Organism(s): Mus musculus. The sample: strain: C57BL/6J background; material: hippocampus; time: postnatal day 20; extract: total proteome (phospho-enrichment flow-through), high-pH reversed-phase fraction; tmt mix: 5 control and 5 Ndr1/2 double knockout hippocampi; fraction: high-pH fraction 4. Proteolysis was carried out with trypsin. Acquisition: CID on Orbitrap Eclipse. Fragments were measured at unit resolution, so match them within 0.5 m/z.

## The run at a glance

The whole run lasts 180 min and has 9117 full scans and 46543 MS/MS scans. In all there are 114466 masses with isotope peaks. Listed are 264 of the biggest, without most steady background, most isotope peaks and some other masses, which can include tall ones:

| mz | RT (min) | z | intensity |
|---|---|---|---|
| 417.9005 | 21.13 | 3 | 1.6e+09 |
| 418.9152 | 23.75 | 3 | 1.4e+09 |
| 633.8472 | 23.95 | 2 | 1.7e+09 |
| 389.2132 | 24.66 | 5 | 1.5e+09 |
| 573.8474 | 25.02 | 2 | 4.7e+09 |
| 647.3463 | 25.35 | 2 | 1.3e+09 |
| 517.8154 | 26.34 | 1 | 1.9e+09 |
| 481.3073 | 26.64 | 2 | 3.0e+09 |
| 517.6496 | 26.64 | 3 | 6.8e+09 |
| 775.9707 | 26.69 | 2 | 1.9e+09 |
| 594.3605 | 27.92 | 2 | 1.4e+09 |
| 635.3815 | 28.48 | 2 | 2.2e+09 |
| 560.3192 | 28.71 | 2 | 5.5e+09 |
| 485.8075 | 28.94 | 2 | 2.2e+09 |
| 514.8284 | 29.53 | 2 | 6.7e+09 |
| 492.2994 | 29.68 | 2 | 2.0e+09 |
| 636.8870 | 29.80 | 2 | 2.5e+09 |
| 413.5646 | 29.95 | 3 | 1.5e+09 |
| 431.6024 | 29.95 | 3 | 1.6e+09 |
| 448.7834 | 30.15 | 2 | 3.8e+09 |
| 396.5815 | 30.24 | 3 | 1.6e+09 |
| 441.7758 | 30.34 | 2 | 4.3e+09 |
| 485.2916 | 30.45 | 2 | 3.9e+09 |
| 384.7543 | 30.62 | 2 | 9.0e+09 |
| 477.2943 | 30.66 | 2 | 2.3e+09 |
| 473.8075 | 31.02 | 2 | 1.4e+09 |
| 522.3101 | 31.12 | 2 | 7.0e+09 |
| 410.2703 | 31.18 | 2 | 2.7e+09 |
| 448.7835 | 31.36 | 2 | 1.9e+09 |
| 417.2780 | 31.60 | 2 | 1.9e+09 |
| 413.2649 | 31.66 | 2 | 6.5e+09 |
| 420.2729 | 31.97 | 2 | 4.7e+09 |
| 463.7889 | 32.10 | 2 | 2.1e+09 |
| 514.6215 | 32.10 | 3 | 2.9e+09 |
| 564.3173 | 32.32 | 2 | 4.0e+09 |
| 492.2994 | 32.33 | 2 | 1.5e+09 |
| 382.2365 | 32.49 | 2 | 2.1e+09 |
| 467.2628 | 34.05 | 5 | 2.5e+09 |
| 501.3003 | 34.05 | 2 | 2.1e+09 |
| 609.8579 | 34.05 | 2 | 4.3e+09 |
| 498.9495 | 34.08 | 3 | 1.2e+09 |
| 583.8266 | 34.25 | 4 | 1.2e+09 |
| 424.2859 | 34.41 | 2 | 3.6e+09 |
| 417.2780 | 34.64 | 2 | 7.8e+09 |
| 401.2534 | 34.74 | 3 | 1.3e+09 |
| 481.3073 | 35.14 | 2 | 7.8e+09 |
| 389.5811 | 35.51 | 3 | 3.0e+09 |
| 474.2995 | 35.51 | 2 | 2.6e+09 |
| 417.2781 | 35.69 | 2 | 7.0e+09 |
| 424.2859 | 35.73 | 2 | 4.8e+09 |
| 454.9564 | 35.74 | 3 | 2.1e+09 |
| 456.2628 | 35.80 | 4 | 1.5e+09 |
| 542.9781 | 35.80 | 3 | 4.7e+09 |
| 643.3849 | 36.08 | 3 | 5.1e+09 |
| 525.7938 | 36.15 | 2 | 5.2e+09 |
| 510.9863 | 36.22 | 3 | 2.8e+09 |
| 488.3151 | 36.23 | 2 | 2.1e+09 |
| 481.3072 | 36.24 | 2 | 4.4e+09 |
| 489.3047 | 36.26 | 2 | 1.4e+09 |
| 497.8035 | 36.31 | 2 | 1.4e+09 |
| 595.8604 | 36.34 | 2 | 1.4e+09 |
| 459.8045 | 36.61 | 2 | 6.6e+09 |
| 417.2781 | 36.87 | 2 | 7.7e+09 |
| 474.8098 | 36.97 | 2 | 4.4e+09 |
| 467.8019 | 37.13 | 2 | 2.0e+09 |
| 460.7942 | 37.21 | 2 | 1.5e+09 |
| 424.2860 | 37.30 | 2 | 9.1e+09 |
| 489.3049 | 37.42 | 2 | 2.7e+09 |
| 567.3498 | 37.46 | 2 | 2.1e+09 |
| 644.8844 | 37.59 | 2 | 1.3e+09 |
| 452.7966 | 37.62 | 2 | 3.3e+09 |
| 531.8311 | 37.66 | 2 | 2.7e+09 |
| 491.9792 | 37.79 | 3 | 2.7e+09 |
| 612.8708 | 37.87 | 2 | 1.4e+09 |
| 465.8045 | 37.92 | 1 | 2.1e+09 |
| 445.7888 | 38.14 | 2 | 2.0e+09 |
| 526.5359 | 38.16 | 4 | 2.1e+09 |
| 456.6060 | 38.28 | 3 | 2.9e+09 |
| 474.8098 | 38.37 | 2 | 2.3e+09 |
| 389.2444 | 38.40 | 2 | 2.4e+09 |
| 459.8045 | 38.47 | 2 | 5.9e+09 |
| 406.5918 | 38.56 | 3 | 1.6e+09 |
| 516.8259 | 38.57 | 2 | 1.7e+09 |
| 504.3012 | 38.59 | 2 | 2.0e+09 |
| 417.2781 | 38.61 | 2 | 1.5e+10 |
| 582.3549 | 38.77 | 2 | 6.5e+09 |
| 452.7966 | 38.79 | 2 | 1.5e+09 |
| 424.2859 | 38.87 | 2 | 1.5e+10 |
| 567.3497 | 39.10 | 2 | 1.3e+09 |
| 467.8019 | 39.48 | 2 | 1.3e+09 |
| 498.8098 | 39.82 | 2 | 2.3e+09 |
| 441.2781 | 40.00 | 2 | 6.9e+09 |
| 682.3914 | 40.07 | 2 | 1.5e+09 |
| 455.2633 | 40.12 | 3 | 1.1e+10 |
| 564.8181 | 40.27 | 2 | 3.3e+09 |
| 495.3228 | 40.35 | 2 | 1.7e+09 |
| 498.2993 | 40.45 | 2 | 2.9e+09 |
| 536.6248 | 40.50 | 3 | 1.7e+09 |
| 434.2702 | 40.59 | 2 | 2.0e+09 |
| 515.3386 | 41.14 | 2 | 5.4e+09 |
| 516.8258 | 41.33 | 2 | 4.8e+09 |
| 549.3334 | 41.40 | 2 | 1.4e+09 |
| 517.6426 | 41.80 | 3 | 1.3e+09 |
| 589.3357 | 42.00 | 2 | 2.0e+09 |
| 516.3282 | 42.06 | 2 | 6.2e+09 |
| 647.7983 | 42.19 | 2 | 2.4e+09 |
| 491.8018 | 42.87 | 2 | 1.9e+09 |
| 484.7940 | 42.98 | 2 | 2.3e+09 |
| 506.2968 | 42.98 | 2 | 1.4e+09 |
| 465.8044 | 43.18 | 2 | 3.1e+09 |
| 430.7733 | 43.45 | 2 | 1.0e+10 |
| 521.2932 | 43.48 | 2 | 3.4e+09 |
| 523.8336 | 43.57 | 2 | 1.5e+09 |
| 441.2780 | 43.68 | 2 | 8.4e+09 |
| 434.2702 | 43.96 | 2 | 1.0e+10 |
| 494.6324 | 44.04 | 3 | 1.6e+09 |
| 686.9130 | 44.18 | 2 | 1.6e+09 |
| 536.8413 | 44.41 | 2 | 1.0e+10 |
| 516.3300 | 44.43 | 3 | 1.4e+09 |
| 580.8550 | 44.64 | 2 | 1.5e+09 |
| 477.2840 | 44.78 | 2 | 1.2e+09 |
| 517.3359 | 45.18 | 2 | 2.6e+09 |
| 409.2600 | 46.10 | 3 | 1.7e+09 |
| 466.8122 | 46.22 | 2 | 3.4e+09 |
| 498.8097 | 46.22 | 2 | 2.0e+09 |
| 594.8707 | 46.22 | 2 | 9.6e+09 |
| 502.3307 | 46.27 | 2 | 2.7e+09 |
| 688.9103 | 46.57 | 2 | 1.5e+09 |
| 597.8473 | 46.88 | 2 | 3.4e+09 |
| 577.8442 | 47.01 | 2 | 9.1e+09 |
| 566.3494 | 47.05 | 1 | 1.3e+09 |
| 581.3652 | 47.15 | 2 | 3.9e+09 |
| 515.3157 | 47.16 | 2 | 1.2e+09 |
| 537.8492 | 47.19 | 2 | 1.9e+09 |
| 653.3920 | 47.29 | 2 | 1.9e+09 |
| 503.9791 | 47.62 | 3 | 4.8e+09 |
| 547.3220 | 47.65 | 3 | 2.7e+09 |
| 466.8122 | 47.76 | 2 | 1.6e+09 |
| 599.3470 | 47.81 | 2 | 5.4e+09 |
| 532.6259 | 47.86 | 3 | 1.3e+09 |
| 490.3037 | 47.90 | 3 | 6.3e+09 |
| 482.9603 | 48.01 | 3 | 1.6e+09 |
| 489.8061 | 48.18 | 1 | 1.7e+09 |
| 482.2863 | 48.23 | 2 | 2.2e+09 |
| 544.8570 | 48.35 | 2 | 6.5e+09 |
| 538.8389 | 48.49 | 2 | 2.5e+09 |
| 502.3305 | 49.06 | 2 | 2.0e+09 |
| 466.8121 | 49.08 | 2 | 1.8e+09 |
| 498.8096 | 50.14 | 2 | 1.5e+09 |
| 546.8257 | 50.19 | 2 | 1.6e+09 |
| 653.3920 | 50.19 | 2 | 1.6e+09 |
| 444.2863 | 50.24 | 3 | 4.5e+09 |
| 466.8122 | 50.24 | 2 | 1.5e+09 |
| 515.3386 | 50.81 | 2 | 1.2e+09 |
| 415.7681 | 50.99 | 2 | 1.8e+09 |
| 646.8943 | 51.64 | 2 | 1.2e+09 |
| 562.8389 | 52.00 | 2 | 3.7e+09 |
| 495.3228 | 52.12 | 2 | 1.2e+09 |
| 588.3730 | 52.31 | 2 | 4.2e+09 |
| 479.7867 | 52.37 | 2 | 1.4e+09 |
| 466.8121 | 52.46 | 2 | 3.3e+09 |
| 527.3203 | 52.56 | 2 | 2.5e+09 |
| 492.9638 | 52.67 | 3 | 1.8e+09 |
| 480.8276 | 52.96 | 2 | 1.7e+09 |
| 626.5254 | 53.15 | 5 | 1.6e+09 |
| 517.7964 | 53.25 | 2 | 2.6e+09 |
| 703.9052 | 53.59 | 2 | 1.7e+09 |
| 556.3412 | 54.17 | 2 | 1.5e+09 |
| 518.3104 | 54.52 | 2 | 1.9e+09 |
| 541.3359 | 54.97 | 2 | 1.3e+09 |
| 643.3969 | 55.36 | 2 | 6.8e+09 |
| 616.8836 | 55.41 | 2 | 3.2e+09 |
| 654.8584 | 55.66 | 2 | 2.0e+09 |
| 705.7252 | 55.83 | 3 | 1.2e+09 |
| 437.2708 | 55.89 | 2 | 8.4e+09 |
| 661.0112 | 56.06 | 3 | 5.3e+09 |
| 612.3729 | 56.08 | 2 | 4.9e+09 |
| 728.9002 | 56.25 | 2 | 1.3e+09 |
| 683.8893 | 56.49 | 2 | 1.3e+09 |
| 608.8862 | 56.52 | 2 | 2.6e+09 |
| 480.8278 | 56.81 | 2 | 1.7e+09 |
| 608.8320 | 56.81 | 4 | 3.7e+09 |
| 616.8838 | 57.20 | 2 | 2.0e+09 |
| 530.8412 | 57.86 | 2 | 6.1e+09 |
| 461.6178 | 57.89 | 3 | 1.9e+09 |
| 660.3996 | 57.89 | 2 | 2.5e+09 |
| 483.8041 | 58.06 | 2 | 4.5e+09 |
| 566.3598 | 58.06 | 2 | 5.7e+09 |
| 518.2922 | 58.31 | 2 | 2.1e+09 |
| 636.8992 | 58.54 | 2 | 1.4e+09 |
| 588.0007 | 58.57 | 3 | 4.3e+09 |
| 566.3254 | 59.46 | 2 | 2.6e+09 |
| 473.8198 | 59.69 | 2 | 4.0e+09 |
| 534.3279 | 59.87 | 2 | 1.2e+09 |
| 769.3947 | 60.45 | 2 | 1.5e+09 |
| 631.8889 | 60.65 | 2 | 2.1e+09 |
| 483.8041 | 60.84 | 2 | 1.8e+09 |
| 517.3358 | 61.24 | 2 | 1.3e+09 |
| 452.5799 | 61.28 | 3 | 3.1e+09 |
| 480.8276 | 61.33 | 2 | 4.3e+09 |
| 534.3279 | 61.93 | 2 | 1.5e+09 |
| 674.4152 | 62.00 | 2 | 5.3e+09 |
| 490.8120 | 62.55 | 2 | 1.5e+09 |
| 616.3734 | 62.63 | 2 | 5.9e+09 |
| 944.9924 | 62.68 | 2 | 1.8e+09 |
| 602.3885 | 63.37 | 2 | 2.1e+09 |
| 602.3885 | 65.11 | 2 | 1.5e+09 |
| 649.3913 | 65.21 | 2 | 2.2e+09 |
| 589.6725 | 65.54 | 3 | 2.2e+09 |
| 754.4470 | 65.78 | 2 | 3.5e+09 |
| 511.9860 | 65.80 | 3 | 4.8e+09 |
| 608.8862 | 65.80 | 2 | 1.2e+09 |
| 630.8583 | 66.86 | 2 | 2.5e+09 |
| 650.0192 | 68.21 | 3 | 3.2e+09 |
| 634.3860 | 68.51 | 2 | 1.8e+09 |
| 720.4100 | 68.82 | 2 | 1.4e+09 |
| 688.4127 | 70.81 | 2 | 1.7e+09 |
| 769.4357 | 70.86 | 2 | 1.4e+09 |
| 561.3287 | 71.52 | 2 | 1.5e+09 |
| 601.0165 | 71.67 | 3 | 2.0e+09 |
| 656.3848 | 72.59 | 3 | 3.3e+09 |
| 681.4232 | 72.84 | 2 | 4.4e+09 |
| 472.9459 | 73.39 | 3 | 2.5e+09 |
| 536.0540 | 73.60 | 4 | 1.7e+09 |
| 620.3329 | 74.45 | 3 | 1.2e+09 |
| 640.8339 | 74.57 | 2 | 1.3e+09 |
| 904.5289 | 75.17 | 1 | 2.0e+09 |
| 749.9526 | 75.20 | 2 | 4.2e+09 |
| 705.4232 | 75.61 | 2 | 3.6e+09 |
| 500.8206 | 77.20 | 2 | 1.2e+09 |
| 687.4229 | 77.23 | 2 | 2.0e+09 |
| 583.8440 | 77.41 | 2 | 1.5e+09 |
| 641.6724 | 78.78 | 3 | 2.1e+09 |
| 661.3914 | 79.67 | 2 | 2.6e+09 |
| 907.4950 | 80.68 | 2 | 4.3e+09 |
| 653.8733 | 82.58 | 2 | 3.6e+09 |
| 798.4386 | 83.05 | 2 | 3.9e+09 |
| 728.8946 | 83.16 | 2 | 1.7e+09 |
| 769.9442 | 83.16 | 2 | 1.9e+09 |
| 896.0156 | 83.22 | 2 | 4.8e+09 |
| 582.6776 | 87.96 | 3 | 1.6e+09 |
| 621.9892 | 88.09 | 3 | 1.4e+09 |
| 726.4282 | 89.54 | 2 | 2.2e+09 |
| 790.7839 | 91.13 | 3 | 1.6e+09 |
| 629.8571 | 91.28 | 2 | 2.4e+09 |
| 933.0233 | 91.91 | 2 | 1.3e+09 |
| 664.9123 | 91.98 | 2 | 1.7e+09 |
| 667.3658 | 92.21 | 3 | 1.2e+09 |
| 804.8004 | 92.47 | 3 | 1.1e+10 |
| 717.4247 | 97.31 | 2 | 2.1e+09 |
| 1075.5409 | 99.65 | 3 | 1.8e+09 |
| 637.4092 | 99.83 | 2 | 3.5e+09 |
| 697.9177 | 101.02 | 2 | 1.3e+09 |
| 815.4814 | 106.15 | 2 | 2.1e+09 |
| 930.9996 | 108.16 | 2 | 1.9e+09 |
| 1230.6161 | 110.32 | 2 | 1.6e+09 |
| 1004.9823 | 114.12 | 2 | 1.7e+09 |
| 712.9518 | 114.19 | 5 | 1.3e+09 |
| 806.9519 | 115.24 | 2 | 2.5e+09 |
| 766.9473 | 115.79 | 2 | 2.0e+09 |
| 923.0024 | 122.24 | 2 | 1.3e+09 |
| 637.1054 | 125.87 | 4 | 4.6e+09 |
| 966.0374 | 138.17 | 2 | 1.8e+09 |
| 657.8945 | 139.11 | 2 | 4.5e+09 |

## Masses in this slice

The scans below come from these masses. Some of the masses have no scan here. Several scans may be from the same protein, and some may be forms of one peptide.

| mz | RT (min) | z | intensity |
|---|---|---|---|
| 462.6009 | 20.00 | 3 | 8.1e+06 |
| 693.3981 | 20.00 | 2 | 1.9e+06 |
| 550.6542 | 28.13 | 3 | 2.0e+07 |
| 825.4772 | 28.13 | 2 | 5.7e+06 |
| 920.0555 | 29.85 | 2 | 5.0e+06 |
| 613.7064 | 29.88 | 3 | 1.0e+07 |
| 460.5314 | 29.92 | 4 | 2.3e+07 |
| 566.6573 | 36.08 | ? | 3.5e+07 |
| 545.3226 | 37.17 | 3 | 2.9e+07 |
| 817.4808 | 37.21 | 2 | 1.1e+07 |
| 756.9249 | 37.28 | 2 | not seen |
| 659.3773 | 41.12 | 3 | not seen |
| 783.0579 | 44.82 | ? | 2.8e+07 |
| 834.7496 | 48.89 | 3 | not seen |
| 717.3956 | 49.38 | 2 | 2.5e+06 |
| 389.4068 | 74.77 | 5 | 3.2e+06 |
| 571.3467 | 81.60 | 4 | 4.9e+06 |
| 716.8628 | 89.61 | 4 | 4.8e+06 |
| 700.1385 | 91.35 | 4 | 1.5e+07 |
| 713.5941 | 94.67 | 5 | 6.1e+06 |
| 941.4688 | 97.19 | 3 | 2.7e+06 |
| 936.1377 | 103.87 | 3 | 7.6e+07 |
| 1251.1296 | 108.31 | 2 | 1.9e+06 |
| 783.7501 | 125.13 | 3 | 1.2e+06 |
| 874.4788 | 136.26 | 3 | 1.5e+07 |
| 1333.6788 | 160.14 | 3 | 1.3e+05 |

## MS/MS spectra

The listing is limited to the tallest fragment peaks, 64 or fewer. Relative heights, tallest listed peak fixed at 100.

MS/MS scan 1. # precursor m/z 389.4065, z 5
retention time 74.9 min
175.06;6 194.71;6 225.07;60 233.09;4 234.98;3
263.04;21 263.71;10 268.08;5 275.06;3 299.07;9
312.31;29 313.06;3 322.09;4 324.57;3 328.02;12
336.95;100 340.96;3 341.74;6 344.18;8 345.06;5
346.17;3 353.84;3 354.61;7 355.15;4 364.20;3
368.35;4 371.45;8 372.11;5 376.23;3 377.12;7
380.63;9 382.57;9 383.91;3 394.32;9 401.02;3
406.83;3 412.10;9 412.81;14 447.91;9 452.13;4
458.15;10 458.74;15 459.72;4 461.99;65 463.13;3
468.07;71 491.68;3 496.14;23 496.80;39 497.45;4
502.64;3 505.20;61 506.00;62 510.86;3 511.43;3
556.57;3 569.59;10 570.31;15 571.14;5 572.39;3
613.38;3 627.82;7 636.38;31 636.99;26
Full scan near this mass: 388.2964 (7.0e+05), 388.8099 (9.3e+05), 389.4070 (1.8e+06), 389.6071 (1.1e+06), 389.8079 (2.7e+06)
Assignment: [TMT6plex]-DLIHDVSFDFHGRR 0.99
Assigned peaks:
175.06,y1
336.95,y5^2+
394.32,y6^2+
468.07,y7^2+
312.31,y7^3+
458.15,b2
461.99,b6^2+
505.20,b7^2+
636.38,b9^2+
496.14,y12^3+ or b7-H2O^2+

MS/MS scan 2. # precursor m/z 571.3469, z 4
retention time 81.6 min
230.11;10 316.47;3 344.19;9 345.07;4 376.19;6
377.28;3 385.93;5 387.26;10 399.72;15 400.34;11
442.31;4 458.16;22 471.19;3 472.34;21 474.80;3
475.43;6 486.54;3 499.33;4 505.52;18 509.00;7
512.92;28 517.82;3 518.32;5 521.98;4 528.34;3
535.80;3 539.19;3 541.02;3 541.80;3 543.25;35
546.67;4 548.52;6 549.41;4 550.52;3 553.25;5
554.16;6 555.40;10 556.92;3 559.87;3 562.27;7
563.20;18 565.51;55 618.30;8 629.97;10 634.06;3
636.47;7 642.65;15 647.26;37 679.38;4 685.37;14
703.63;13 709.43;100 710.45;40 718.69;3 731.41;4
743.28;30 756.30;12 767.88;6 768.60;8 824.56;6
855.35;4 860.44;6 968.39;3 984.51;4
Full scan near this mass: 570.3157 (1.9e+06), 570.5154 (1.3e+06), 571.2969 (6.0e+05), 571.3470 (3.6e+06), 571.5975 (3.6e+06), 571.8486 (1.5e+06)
Assignment: [TMT6plex]-NPK[TMT6plex]PEELREIIEK[TMT6plex] 0.99
Assigned peaks:
376.19,y1
505.52,y2
618.30,y3
731.41,y4
860.44,y5
509.00,y6^2+
565.51,y7^2+
629.97,y8^2+
743.28,y10^2+
647.26,y12^3+
344.19,b1
399.72,b3^2+
512.92,b5^2+
634.06,b7^2+
685.37,y9-H2O^2+

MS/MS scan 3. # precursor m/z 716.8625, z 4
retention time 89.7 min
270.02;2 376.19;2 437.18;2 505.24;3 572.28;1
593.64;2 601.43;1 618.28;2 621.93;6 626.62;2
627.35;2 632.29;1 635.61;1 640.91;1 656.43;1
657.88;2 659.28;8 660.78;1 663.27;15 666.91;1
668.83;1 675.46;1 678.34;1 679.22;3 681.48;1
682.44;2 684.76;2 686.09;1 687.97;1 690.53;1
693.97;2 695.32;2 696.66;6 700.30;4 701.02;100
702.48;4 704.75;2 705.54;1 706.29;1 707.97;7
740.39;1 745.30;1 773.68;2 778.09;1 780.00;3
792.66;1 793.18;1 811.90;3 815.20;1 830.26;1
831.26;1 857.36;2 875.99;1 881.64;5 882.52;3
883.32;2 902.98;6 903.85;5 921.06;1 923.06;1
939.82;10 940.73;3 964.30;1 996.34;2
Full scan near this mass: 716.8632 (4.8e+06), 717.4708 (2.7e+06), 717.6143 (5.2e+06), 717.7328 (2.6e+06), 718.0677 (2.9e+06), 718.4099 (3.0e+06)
Assignment: [TMT6plex]-ASERAEM[Oxidation]MELNDRFASYIEK[TMT6plex] 0.70; else [TMT6plex]-ASERAEMM[Oxidation]ELNDRFASYIEK[TMT6plex] 0.30
Positional isomers that this scan does not fully resolve.
Assigned peaks for the first candidate:
376.19,y1
505.24,y2
618.28,y3
939.82,y6
621.93,y8^2+
996.34,y14^2+
437.18,b6^2+
811.90,b12^2+
940.73,y6 isotope

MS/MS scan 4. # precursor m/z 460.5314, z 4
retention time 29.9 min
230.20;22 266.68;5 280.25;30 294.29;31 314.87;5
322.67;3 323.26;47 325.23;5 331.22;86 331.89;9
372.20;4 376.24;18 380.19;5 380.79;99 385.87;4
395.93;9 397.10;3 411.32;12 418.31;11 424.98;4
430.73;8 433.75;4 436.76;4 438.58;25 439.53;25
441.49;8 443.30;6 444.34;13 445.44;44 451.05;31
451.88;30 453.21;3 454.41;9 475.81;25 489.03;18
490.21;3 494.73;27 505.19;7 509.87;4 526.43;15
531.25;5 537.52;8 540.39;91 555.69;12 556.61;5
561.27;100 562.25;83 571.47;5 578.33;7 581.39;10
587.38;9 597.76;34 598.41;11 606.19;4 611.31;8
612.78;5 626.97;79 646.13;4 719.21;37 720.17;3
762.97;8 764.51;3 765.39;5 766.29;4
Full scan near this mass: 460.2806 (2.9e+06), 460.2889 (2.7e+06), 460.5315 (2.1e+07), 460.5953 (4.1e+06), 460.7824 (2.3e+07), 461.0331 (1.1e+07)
Assignment: [TMT6plex]-K[TMT6plex]PHEEDRLK[TMT6plex] 0.99
Assigned peaks:
376.24,y1
323.26,y3^2+
380.79,y4^2+
445.44,y5^2+
509.87,y6^2+
578.33,y7^2+
626.97,y8^2+
418.31,y8^3+
587.38,b1
294.29,b1^2+
411.32,b3^2+
475.81,b4^2+
540.39,b5^2+
597.76,b6^2+
451.05,b7^3+

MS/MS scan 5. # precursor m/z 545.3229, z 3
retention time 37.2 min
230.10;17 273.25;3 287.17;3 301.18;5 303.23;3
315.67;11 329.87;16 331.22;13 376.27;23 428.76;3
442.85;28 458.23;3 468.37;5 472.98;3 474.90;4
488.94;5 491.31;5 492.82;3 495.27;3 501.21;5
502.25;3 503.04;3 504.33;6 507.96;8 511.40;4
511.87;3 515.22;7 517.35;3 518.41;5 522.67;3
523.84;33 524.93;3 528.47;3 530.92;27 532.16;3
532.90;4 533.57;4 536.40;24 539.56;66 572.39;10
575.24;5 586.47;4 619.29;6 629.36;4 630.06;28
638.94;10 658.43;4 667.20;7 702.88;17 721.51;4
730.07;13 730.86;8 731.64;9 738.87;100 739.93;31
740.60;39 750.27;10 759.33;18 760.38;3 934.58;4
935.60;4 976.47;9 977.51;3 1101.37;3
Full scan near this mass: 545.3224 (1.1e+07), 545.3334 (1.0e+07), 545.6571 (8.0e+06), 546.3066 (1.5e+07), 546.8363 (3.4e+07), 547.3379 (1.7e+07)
Assignment: [TMT6plex]-AK[TMT6plex]PEMQDK[TMT6plex] 0.99
Assigned peaks:
376.27,y1
491.31,y2
619.29,y3
750.27,y4
976.47,y6
488.94,y6^2+
301.18,b1
658.43,b2
329.87,b2^2+
442.85,b4^2+
572.39,b6^2+
630.06,b7^2+
273.25,a1
539.56,prec-H2O^3+
977.51,y6 isotope

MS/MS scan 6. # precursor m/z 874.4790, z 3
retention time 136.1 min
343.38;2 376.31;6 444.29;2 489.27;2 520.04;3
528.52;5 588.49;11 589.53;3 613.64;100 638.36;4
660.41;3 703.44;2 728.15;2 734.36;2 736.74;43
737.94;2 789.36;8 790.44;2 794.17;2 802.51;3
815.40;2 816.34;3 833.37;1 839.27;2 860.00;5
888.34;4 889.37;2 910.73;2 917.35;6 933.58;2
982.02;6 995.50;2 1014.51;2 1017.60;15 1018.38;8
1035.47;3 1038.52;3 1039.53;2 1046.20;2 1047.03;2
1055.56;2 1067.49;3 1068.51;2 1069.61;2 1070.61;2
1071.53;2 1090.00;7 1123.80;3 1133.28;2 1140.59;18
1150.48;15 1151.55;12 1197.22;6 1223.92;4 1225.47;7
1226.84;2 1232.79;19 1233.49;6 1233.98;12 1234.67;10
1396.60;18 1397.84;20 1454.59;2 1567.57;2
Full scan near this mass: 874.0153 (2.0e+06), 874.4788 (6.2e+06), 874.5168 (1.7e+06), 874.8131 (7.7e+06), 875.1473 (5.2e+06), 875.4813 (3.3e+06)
Assignment: [TMT6plex]-LTSEEVFDMDGIPRVDVLK[TMT6plex] 0.99
Assigned peaks:
376.31,y1
489.27,y2
588.49,y3
703.44,y4
802.51,y5
528.52,y7^2+
613.64,y9^2+
736.74,y11^2+
794.17,y12^2+
1140.59,y18^2+
444.29,b2
660.41,b4
789.36,b5
888.34,b6
1035.47,b7
1150.48,b8
1396.60,b10
1017.60,b16^2+
1123.80,b18^2+
1038.52,y7-NH3
589.53,y3 isotope
790.44,b5 isotope
889.37,b6 isotope
1039.53,y7-NH3 isotope
1151.55,b8 isotope

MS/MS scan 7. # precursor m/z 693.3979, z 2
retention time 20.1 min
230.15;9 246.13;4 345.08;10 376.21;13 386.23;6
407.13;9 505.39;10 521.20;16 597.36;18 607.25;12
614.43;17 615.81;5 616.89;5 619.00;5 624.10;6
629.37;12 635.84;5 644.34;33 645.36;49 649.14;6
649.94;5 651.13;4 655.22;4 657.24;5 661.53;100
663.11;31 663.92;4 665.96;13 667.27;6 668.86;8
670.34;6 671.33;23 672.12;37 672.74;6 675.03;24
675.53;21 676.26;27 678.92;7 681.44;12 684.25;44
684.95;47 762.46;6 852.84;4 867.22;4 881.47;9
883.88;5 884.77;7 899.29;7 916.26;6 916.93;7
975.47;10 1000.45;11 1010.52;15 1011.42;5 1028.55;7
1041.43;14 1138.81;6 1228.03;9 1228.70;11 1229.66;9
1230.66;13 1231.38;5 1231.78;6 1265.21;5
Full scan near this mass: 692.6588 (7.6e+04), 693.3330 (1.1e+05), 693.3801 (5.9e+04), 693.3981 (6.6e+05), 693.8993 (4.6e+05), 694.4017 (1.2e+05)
Assignment: [TMT6plex]-RTHQEEK[TMT6plex] 0.90
Assigned peaks:
376.21,y1
505.39,y2
762.46,y4
899.29,y5
1000.45,y6
386.23,b1
881.47,b5
1010.52,b6
607.25,b3-NH3
684.25,prec-H2O^2+
1011.42,b6 isotope

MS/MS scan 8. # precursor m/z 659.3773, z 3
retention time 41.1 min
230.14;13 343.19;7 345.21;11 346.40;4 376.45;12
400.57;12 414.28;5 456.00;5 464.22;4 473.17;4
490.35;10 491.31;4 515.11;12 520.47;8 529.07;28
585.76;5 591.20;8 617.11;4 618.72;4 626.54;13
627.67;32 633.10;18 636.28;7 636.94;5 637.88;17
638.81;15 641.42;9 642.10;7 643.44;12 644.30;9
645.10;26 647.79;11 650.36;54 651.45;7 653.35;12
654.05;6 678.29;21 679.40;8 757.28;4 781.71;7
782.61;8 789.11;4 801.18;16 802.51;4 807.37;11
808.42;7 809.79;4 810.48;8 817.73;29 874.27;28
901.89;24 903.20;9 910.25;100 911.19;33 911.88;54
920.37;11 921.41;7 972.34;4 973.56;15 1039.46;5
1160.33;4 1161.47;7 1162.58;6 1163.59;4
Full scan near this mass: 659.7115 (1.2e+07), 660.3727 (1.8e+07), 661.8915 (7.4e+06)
Assignment: [TMT6plex]-LATQRQEIESTNK[TMT6plex] 0.99
Assigned peaks:
376.45,y1
490.35,y2
591.20,y3
678.29,y4
807.37,y5
920.37,y6
817.73,y12^2+
343.19,b1
414.28,b2
515.11,b3
643.44,b4
400.57,b5^2+
464.22,b6^2+
529.07,b7^2+
650.36,b9^2+
801.18,b12^2+
473.17,y2-NH3
653.35,prec-H2O^3+
491.31,y2 isotope
679.40,y4 isotope
921.41,y6 isotope

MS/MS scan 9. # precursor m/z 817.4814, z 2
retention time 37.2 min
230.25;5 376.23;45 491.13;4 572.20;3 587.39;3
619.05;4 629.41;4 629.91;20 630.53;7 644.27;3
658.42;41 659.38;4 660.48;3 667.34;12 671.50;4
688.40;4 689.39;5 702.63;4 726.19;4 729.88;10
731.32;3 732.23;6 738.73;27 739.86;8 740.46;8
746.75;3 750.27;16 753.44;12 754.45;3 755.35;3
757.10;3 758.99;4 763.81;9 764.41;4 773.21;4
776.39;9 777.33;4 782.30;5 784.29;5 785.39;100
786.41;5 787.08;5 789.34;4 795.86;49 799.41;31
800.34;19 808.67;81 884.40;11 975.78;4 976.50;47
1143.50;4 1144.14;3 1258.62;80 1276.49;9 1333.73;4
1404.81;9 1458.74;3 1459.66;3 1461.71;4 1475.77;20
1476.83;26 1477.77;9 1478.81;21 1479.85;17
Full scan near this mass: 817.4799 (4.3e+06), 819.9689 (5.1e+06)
The same neutral mass as scan 5, at another charge and at about the same time. Shared peaks include scan 5's b2, b7^2+, y1, y2, y4 and y6.
Assignment: [TMT6plex]-AK[TMT6plex]PEMQDK[TMT6plex] 0.99
Assigned peaks:
376.23,y1
491.13,y2
750.27,y4
976.50,y6
1333.73,y7
667.34,y7^2+
658.42,b2
755.35,b3
884.40,b4
1143.50,b6
1258.62,b7
629.91,b7^2+
630.53,a2
808.67,prec-H2O^2+
659.38,b2 isotope

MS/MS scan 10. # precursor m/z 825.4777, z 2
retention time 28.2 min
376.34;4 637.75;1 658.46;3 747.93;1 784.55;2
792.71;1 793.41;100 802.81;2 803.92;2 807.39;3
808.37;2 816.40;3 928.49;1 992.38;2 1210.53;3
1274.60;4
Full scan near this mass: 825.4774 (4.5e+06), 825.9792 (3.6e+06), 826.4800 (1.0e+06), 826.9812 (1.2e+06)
Relative to scan 9, this peptide measures about 15.99 Da heavier. Shared peaks include that scan's b2 and y1. Moved by the same mass: that scan's b7 to 1274.60, y6 to 992.38.
Assignment: [TMT6plex]-AK[TMT6plex]PEM[Oxidation]QDK[TMT6plex] 0.90
Assigned peaks:
376.34,y1
992.38,y6
658.46,b2
1274.60,b7
816.40,prec-H2O^2+

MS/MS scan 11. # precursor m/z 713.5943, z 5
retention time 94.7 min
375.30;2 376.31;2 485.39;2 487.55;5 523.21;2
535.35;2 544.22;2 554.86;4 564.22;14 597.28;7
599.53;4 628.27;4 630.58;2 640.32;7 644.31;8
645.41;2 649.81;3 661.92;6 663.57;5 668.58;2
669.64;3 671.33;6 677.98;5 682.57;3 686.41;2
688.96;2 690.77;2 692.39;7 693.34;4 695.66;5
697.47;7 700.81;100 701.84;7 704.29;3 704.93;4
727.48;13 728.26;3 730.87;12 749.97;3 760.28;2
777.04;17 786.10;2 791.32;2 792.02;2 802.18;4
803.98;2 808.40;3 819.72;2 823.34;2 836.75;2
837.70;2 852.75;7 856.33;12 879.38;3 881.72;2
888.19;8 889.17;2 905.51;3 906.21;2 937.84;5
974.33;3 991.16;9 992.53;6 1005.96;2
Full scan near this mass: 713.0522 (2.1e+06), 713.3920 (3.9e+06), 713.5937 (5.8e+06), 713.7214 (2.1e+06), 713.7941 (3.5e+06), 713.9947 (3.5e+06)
Assignment: [TMT6plex]-ELREQLAQQQVHVEM[Oxidation]DVAK[TMT6plex]PDLTAALR via the M+1 peak 0.98
Assigned peaks:
644.31,y6
856.33,y8
888.19,y14^2+
628.27,b3
777.04,b11^2+
727.48,b10^2+ or b16^3+
645.41,y6 isotope

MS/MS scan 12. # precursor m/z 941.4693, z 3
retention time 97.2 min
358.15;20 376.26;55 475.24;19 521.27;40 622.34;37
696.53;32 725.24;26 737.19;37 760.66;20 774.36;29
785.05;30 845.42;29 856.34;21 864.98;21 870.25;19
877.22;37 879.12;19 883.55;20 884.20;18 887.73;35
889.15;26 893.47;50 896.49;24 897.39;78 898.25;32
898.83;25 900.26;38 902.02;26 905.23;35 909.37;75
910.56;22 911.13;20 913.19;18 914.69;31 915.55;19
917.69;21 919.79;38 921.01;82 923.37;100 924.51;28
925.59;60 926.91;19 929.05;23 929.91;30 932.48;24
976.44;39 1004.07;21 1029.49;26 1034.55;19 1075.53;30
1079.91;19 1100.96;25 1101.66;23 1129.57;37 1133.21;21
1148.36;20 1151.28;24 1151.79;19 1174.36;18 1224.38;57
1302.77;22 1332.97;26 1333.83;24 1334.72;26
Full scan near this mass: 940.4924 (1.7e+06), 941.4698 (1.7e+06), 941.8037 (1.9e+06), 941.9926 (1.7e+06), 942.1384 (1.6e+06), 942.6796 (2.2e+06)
Assignment: [TMT6plex]-QYPW[Oxidation]GVVQVENENHC[Carbamidomethyl]DFVK[TMT6plex] 0.65; else [TMT6plex]-QYP[Oxidation]WGVVQVENENHC[Carbamidomethyl]DFVK[TMT6plex] 0.10
Positional isomers that this scan does not fully resolve.
Assigned peaks for the first candidate:
376.26,y1
475.24,y2
622.34,y3
737.19,y4
897.39,y5
1148.36,y7
696.53,y9^2+
760.66,y10^2+
1151.79,y17^2+
358.15,b1
521.27,b2
976.44,b6
1075.53,b7
1302.77,b9
1100.96,b16^2+
1174.36,b17^2+
1224.38,b18^2+
1034.55,y6 or b15-H2O^2+
898.25,y5 isotope

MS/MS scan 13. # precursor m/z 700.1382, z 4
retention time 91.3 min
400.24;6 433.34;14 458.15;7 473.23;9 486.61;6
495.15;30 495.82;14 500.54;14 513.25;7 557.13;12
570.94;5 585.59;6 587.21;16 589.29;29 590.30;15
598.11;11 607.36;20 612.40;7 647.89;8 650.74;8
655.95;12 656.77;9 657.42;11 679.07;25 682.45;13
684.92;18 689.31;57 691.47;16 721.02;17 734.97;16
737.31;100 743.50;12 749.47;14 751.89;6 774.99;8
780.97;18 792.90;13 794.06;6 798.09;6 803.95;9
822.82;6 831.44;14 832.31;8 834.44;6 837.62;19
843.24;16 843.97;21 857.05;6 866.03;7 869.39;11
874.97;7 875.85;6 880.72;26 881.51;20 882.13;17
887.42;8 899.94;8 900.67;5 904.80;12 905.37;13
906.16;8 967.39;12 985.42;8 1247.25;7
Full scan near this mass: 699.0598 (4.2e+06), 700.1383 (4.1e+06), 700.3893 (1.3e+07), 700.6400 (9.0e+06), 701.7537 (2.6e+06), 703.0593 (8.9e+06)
Assignment: [TMT6plex]-LDRNTGLITVQGPVDREDLSTLR 0.99
Assigned peaks:
589.29,y5
743.50,y13^2+
792.90,y14^2+
899.94,y16^2+
780.97,y21^3+
500.54,b7^2+
607.36,b9^2+
721.02,b11^2+
749.47,b12^2+
798.09,b13^2+
905.37,b15^2+
655.95,b16^3+
737.31,b18^3+
803.95,b20^3+
837.62,b21^3+
834.44,y15-H2O^2+
869.39,b6-NH3 or b22-H2O^3+

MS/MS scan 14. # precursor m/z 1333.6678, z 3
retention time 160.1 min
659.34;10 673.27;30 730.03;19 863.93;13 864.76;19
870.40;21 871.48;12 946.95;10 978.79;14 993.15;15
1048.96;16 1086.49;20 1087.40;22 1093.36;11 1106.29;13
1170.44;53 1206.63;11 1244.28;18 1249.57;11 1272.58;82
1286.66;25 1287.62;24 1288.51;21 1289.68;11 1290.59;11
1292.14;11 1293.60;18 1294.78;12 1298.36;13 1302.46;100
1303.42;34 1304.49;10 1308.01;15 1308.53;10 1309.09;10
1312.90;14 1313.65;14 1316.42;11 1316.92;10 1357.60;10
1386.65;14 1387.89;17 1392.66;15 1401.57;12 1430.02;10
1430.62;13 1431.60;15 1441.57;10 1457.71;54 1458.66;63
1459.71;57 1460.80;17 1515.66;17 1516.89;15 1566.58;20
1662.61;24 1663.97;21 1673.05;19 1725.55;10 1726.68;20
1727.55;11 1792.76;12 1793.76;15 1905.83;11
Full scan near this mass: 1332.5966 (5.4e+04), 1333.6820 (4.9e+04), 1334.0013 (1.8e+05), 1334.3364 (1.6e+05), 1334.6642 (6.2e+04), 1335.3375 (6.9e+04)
Assignment: [TMT6plex]-EGLREC[Carbamidomethyl]QNQIPGNPC[Carbamidomethyl]ILEFEVSITDLVQNGSPR 0.90
Assigned peaks:
870.40,y8
1086.49,y10
1286.66,y12
1457.71,b10
1048.96,b16^2+
1308.01,b20^2+
1357.60,b21^2+
1792.76,y31^2+ or b29^2+
871.48,y8 isotope
1287.62,y12 isotope

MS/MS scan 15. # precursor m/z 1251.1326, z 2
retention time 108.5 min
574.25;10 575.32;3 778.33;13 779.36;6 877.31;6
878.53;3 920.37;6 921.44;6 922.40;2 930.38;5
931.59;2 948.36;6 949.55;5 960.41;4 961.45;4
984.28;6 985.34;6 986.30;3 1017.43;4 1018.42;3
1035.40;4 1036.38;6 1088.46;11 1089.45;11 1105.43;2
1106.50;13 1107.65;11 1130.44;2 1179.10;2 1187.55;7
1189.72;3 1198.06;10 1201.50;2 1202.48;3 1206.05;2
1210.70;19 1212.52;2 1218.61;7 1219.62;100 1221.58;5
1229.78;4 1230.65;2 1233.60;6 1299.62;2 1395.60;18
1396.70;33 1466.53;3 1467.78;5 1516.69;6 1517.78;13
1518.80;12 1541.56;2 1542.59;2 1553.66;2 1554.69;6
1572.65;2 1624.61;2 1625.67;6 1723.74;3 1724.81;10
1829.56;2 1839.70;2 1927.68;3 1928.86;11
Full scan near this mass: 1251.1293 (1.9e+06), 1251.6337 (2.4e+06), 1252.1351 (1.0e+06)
Assignment: [TMT6plex]-AQSFDVASAPPAAEWAVPQSSR 0.90
Assigned peaks:
574.25,y5
1130.44,y10
1395.60,y13
1466.53,y14
1624.61,y16
1723.74,y17
778.33,b5
877.31,b6
948.36,b7
1035.40,b8
1106.50,b9
1017.43,b8-H2O
1088.46,b9-H2O
1089.45,b9-NH3
1554.69,b14-NH3
575.32,y5 isotope
779.36,b5 isotope

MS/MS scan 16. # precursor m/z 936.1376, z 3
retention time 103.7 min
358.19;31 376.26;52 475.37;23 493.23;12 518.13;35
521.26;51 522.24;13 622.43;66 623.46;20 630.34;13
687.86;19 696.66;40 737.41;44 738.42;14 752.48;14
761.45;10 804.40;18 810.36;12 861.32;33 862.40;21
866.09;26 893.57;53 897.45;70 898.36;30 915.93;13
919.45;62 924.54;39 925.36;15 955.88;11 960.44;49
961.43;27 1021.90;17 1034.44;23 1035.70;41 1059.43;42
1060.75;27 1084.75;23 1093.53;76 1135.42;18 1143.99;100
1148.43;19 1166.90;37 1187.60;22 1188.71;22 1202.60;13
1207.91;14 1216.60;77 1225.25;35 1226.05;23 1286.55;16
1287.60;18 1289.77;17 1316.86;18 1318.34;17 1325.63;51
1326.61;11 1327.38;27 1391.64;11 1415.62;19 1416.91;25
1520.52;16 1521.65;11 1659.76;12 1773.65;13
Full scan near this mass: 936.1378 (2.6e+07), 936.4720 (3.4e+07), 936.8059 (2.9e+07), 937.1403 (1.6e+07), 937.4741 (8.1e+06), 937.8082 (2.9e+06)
Assignment: [TMT6plex]-QYPWGVVQVENENHC[Carbamidomethyl]DFVK[TMT6plex] 0.99
Assigned peaks:
376.26,y1
475.37,y2
622.43,y3
737.41,y4
897.45,y5
1034.44,y6
1148.43,y7
1391.64,y9
696.66,y9^2+
1520.52,y10
810.36,y11^2+
1143.99,y17^2+
1225.25,y18^2+
358.19,b1
521.26,b2
804.40,b4
861.32,b5
960.44,b6
1059.43,b7
1187.60,b8
1286.55,b9
1415.62,b10
955.88,b14^2+
1035.70,b15^2+
1166.90,b17^2+
493.23,a2
522.24,b2 isotope
623.46,y3 isotope
738.42,y4 isotope
862.40,b5 isotope
898.36,y5 isotope
961.43,b6 isotope
1521.65,y10 isotope

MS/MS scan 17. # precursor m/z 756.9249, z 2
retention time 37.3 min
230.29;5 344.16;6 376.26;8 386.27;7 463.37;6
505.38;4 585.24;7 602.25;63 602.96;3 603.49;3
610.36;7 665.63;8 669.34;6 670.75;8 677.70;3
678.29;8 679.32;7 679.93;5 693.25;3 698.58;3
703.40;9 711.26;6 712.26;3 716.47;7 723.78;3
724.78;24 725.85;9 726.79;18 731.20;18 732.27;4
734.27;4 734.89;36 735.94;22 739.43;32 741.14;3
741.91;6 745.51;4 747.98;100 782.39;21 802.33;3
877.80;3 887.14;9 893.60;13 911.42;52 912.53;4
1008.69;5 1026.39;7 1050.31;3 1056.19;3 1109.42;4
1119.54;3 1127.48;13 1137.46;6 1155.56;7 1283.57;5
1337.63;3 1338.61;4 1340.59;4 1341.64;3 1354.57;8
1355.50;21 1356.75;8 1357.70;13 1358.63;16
Assignment: [TMT6plex]-RTDEATFSK[TMT6plex] 0.99
Assigned peaks:
376.26,y1
463.37,y2
610.36,y3
711.26,y4
782.39,y5
911.42,y6
1026.39,y7
1127.48,y8
386.27,b1
602.25,b3
731.20,b4
802.33,b5
1137.46,b8
693.25,y4-H2O
585.24,b3-NH3
1119.54,b8-H2O
703.40,a4
747.98,prec-H2O^2+
712.26,y4 isotope
732.27,b4 isotope
912.53,y6 isotope

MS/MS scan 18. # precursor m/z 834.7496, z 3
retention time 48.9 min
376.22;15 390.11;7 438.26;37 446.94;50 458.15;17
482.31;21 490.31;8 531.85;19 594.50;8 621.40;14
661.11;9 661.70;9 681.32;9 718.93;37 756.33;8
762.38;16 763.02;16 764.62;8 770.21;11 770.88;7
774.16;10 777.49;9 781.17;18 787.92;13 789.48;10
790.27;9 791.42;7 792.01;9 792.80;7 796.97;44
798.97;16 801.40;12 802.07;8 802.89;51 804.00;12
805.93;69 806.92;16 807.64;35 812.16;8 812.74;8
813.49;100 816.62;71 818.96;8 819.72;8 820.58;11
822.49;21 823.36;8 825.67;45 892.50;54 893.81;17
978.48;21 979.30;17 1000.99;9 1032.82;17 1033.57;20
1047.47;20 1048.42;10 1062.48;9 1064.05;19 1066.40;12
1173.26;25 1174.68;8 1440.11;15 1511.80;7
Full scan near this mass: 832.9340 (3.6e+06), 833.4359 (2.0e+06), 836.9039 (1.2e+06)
Assignment: [TMT6plex]-AHPPM[Oxidation]IAVGSDDSSPNSM[Oxidation]AK[TMT6plex] 0.99
Assigned peaks:
376.22,y1
681.32,y4
490.31,y7^2+
1066.40,y8
770.21,y13^2+
438.26,b2
390.11,b5^2+
482.31,b7^2+
1062.48,b8
531.85,b8^2+
661.70,b11^2+
718.93,b12^2+
1064.05,b19^2+
777.49,y5-H2O
446.94,b6^2+ or y6^2+
796.97,b14-H2O^2+ or y14-H2O^2+
805.93,y14^2+ or b14^2+
892.50,y6 or b6

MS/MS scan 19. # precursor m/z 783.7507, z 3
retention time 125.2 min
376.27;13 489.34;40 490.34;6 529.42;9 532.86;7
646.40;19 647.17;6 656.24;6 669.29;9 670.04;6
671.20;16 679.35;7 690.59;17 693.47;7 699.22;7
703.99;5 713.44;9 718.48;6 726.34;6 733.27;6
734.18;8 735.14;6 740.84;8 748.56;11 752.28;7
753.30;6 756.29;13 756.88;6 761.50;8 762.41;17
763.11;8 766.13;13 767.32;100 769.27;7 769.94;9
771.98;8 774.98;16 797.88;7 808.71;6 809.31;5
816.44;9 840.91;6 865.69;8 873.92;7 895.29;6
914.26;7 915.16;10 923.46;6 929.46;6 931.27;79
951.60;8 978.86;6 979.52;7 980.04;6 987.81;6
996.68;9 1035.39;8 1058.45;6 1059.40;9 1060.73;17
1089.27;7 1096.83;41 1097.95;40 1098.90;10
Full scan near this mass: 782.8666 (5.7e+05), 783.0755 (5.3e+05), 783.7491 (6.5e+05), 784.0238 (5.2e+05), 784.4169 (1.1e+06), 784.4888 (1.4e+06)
Assignment: [TMT6plex]-YEFFLEATRTEEDLK[TMT6plex] 0.99
Assigned peaks:
376.27,y1
489.34,y2
646.40,y9^2+
767.32,y11^2+
840.91,y12^2+
669.29,b3
816.44,b4
929.46,b5
1058.45,b6
931.27,b13^2+
490.34,y2 isotope

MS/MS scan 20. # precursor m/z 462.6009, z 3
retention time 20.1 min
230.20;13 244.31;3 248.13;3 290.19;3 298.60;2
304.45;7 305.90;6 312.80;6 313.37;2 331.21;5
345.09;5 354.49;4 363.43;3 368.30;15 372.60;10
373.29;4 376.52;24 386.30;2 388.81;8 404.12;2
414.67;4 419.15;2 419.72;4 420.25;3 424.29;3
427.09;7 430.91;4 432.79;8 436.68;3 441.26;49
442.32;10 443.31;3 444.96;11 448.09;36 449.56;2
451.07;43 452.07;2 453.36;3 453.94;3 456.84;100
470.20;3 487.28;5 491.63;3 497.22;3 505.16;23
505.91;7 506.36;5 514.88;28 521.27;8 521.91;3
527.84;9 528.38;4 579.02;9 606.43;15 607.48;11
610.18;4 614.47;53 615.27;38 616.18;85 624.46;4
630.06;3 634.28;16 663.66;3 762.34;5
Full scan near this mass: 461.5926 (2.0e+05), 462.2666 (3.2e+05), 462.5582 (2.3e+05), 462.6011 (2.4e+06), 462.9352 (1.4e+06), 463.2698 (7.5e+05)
Same neutral mass as scan 7, at another charge and at about the same time. The peaks in common include that scan's b1, y2 and y4.
Assignment: [TMT6plex]-RTHQEEK[TMT6plex] 0.99
Assigned peaks:
505.16,y2
634.28,y3
762.34,y4
386.30,b1
624.46,b3
441.26,b5^2+
372.60,y4-H2O^2+
606.43,b3-H2O
456.84,prec-H2O^3+

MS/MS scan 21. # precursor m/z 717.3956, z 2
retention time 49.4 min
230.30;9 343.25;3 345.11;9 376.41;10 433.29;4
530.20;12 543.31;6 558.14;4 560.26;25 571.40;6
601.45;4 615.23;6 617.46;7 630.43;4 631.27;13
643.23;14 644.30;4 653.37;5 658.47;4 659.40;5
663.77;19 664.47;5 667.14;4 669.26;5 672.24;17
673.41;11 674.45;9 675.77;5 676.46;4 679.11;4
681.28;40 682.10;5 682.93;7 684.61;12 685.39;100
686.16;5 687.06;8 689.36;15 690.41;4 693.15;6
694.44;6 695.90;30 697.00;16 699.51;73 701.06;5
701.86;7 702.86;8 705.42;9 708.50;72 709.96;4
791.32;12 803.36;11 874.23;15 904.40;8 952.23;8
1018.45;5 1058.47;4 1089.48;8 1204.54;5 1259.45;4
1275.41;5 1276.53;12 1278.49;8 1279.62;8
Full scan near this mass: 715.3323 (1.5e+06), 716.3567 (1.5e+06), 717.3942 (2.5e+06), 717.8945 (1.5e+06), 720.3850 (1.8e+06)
Assignment: [TMT6plex]-DANLC[Carbamidomethyl]APSK[TMT6plex] 0.99
Assigned peaks:
560.26,y3
631.27,y4
791.32,y5
904.40,y6
1018.45,y7
1089.48,y8
345.11,b1
530.20,b3
643.23,b4
803.36,b5
874.23,b6
1058.47,b8
543.31,y3-NH3
708.50,prec-H2O^2+
644.30,b4 isotope

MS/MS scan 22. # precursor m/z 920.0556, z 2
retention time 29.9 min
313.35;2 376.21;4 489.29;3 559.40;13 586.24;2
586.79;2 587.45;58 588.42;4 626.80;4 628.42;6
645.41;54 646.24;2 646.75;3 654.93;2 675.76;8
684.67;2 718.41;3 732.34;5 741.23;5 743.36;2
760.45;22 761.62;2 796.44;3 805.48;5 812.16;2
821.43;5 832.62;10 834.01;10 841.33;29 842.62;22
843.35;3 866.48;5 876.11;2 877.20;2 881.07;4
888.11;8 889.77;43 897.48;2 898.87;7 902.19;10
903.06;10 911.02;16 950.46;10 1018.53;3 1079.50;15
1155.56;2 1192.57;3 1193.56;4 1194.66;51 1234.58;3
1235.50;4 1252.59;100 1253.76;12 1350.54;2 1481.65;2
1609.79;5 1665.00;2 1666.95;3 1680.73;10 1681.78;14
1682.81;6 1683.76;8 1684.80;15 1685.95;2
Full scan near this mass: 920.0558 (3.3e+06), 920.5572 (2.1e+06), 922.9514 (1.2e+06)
The same neutral mass as scan 4, in a different charge state and at about the same time. Recurring here: scan 4's b1, y1 and y8^2+.
Assignment: [TMT6plex]-K[TMT6plex]PHEEDRLK[TMT6plex] 0.99
Assigned peaks:
376.21,y1
489.29,y2
645.41,y3
760.45,y4
889.77,y5
1018.53,y6
1252.59,y8
626.80,y8^2+
587.45,b1
821.43,b3
950.46,b4
1079.50,b5
1194.66,b6
675.76,b7^2+
732.34,b8^2+
628.42,y3-NH3
1234.58,y8-H2O
1235.50,y8-NH3
559.40,a1
911.02,prec-H2O^2+
588.42,b1 isotope
646.24,y3 isotope
761.62,y4 isotope
1253.76,y8 isotope

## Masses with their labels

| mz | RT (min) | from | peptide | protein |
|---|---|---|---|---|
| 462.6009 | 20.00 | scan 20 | [TMT6plex]-RTHQEEK[TMT6plex] | Septin11 |
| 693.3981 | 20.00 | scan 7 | [TMT6plex]-RTHQEEK[TMT6plex] | Septin11 |
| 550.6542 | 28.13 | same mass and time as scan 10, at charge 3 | [TMT6plex]-AK[TMT6plex]PEM[Oxidation]QDK[TMT6plex] | Itsn1 |
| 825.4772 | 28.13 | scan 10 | [TMT6plex]-AK[TMT6plex]PEM[Oxidation]QDK[TMT6plex] | Itsn1 |
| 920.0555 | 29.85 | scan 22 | [TMT6plex]-K[TMT6plex]PHEEDRLK[TMT6plex] | Itsn1 |
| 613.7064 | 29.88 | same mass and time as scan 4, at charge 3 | [TMT6plex]-K[TMT6plex]PHEEDRLK[TMT6plex] | Itsn1 |
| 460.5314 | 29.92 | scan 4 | [TMT6plex]-K[TMT6plex]PHEEDRLK[TMT6plex] | Itsn1 |
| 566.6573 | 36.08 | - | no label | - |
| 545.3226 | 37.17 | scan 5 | [TMT6plex]-AK[TMT6plex]PEMQDK[TMT6plex] | Itsn1 |
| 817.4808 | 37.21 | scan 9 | [TMT6plex]-AK[TMT6plex]PEMQDK[TMT6plex] | Itsn1 |
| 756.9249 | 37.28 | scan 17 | [TMT6plex]-RTDEATFSK[TMT6plex] | Agk |
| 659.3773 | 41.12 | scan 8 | [TMT6plex]-LATQRQEIESTNK[TMT6plex] | Itsn1 |
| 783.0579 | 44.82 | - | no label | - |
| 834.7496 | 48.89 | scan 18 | [TMT6plex]-AHPPM[Oxidation]IAVGSDDSSPNSM[Oxidation]AK[TMT6plex] | Seh1l |
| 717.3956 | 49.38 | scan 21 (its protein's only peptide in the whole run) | [TMT6plex]-DANLC[Carbamidomethyl]APSK[TMT6plex] | Senp7 (rests on one peptide) |
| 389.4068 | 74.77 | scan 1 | [TMT6plex]-DLIHDVSFDFHGRR | Seh1l |
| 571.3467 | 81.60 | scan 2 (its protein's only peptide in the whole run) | [TMT6plex]-NPK[TMT6plex]PEELREIIEK[TMT6plex] | Pals1 (rests on one peptide) |
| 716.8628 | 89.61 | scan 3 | [TMT6plex]-ASERAEM[Oxidation]MELNDRFASYIEK[TMT6plex] (site uncertain) | Gfap |
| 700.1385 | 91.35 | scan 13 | [TMT6plex]-LDRNTGLITVQGPVDREDLSTLR | Pcdh1 |
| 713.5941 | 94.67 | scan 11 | [TMT6plex]-ELREQLAQQQVHVEM[Oxidation]DVAK[TMT6plex]PDLTAALR via the M+1 peak | Gfap |
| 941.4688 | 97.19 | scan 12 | [TMT6plex]-QYPW[Oxidation]GVVQVENENHC[Carbamidomethyl]DFVK[TMT6plex] (uncertain) | Septin11 (or a close relative), if the peptide is right |
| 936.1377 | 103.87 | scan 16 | [TMT6plex]-QYPWGVVQVENENHC[Carbamidomethyl]DFVK[TMT6plex] | Septin11 (or a close relative) |
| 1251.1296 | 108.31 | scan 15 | [TMT6plex]-AQSFDVASAPPAAEWAVPQSSR | Itsn1 |
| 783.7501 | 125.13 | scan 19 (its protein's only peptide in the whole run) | [TMT6plex]-YEFFLEATRTEEDLK[TMT6plex] | Fbxo38 (rests on one peptide) |
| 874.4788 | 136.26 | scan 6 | [TMT6plex]-LTSEEVFDMDGIPRVDVLK[TMT6plex] | Ppp3cb |
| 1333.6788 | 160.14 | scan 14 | [TMT6plex]-EGLREC[Carbamidomethyl]QNQIPGNPC[Carbamidomethyl]ILEFEVSITDLVQNGSPR | Pcdh1 |

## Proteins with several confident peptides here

- Scans 1 and 18: 2 peptides of Nucleoporin SEH1 (Seh1l, Q8R2U0). These scans cover residues 13-26 and 177-196 of its 360 residues.
- Scans 3 and 11: 2 peptides of Glial fibrillary acidic protein (Gfap, P03995). These scans cover residues 64-83 and 207-233 of its 430 residues.
- Scans 4, 5, 8, 9, 10, 15 and 22: 4 peptides of Intersectin-1 (Itsn1, Q9Z0R4). These scans cover residues 201-222, 502-514, 673-681 and 695-702 of its 1714 residues.
- Scans 7, 16 and 20: 2 peptides of Septin-11 (Septin11, Q8C1B7). These scans cover residues 254-272 and 372-378 of its 431 residues. 1 of the peptides could also come from a close relative. Scan 12 may belong here too.
- Scans 13 and 14: 2 peptides of Protocadherin 1 (Pcdh1, Q8CFX3). These scans cover residues 96-128 and 310-332 of its 1038 residues.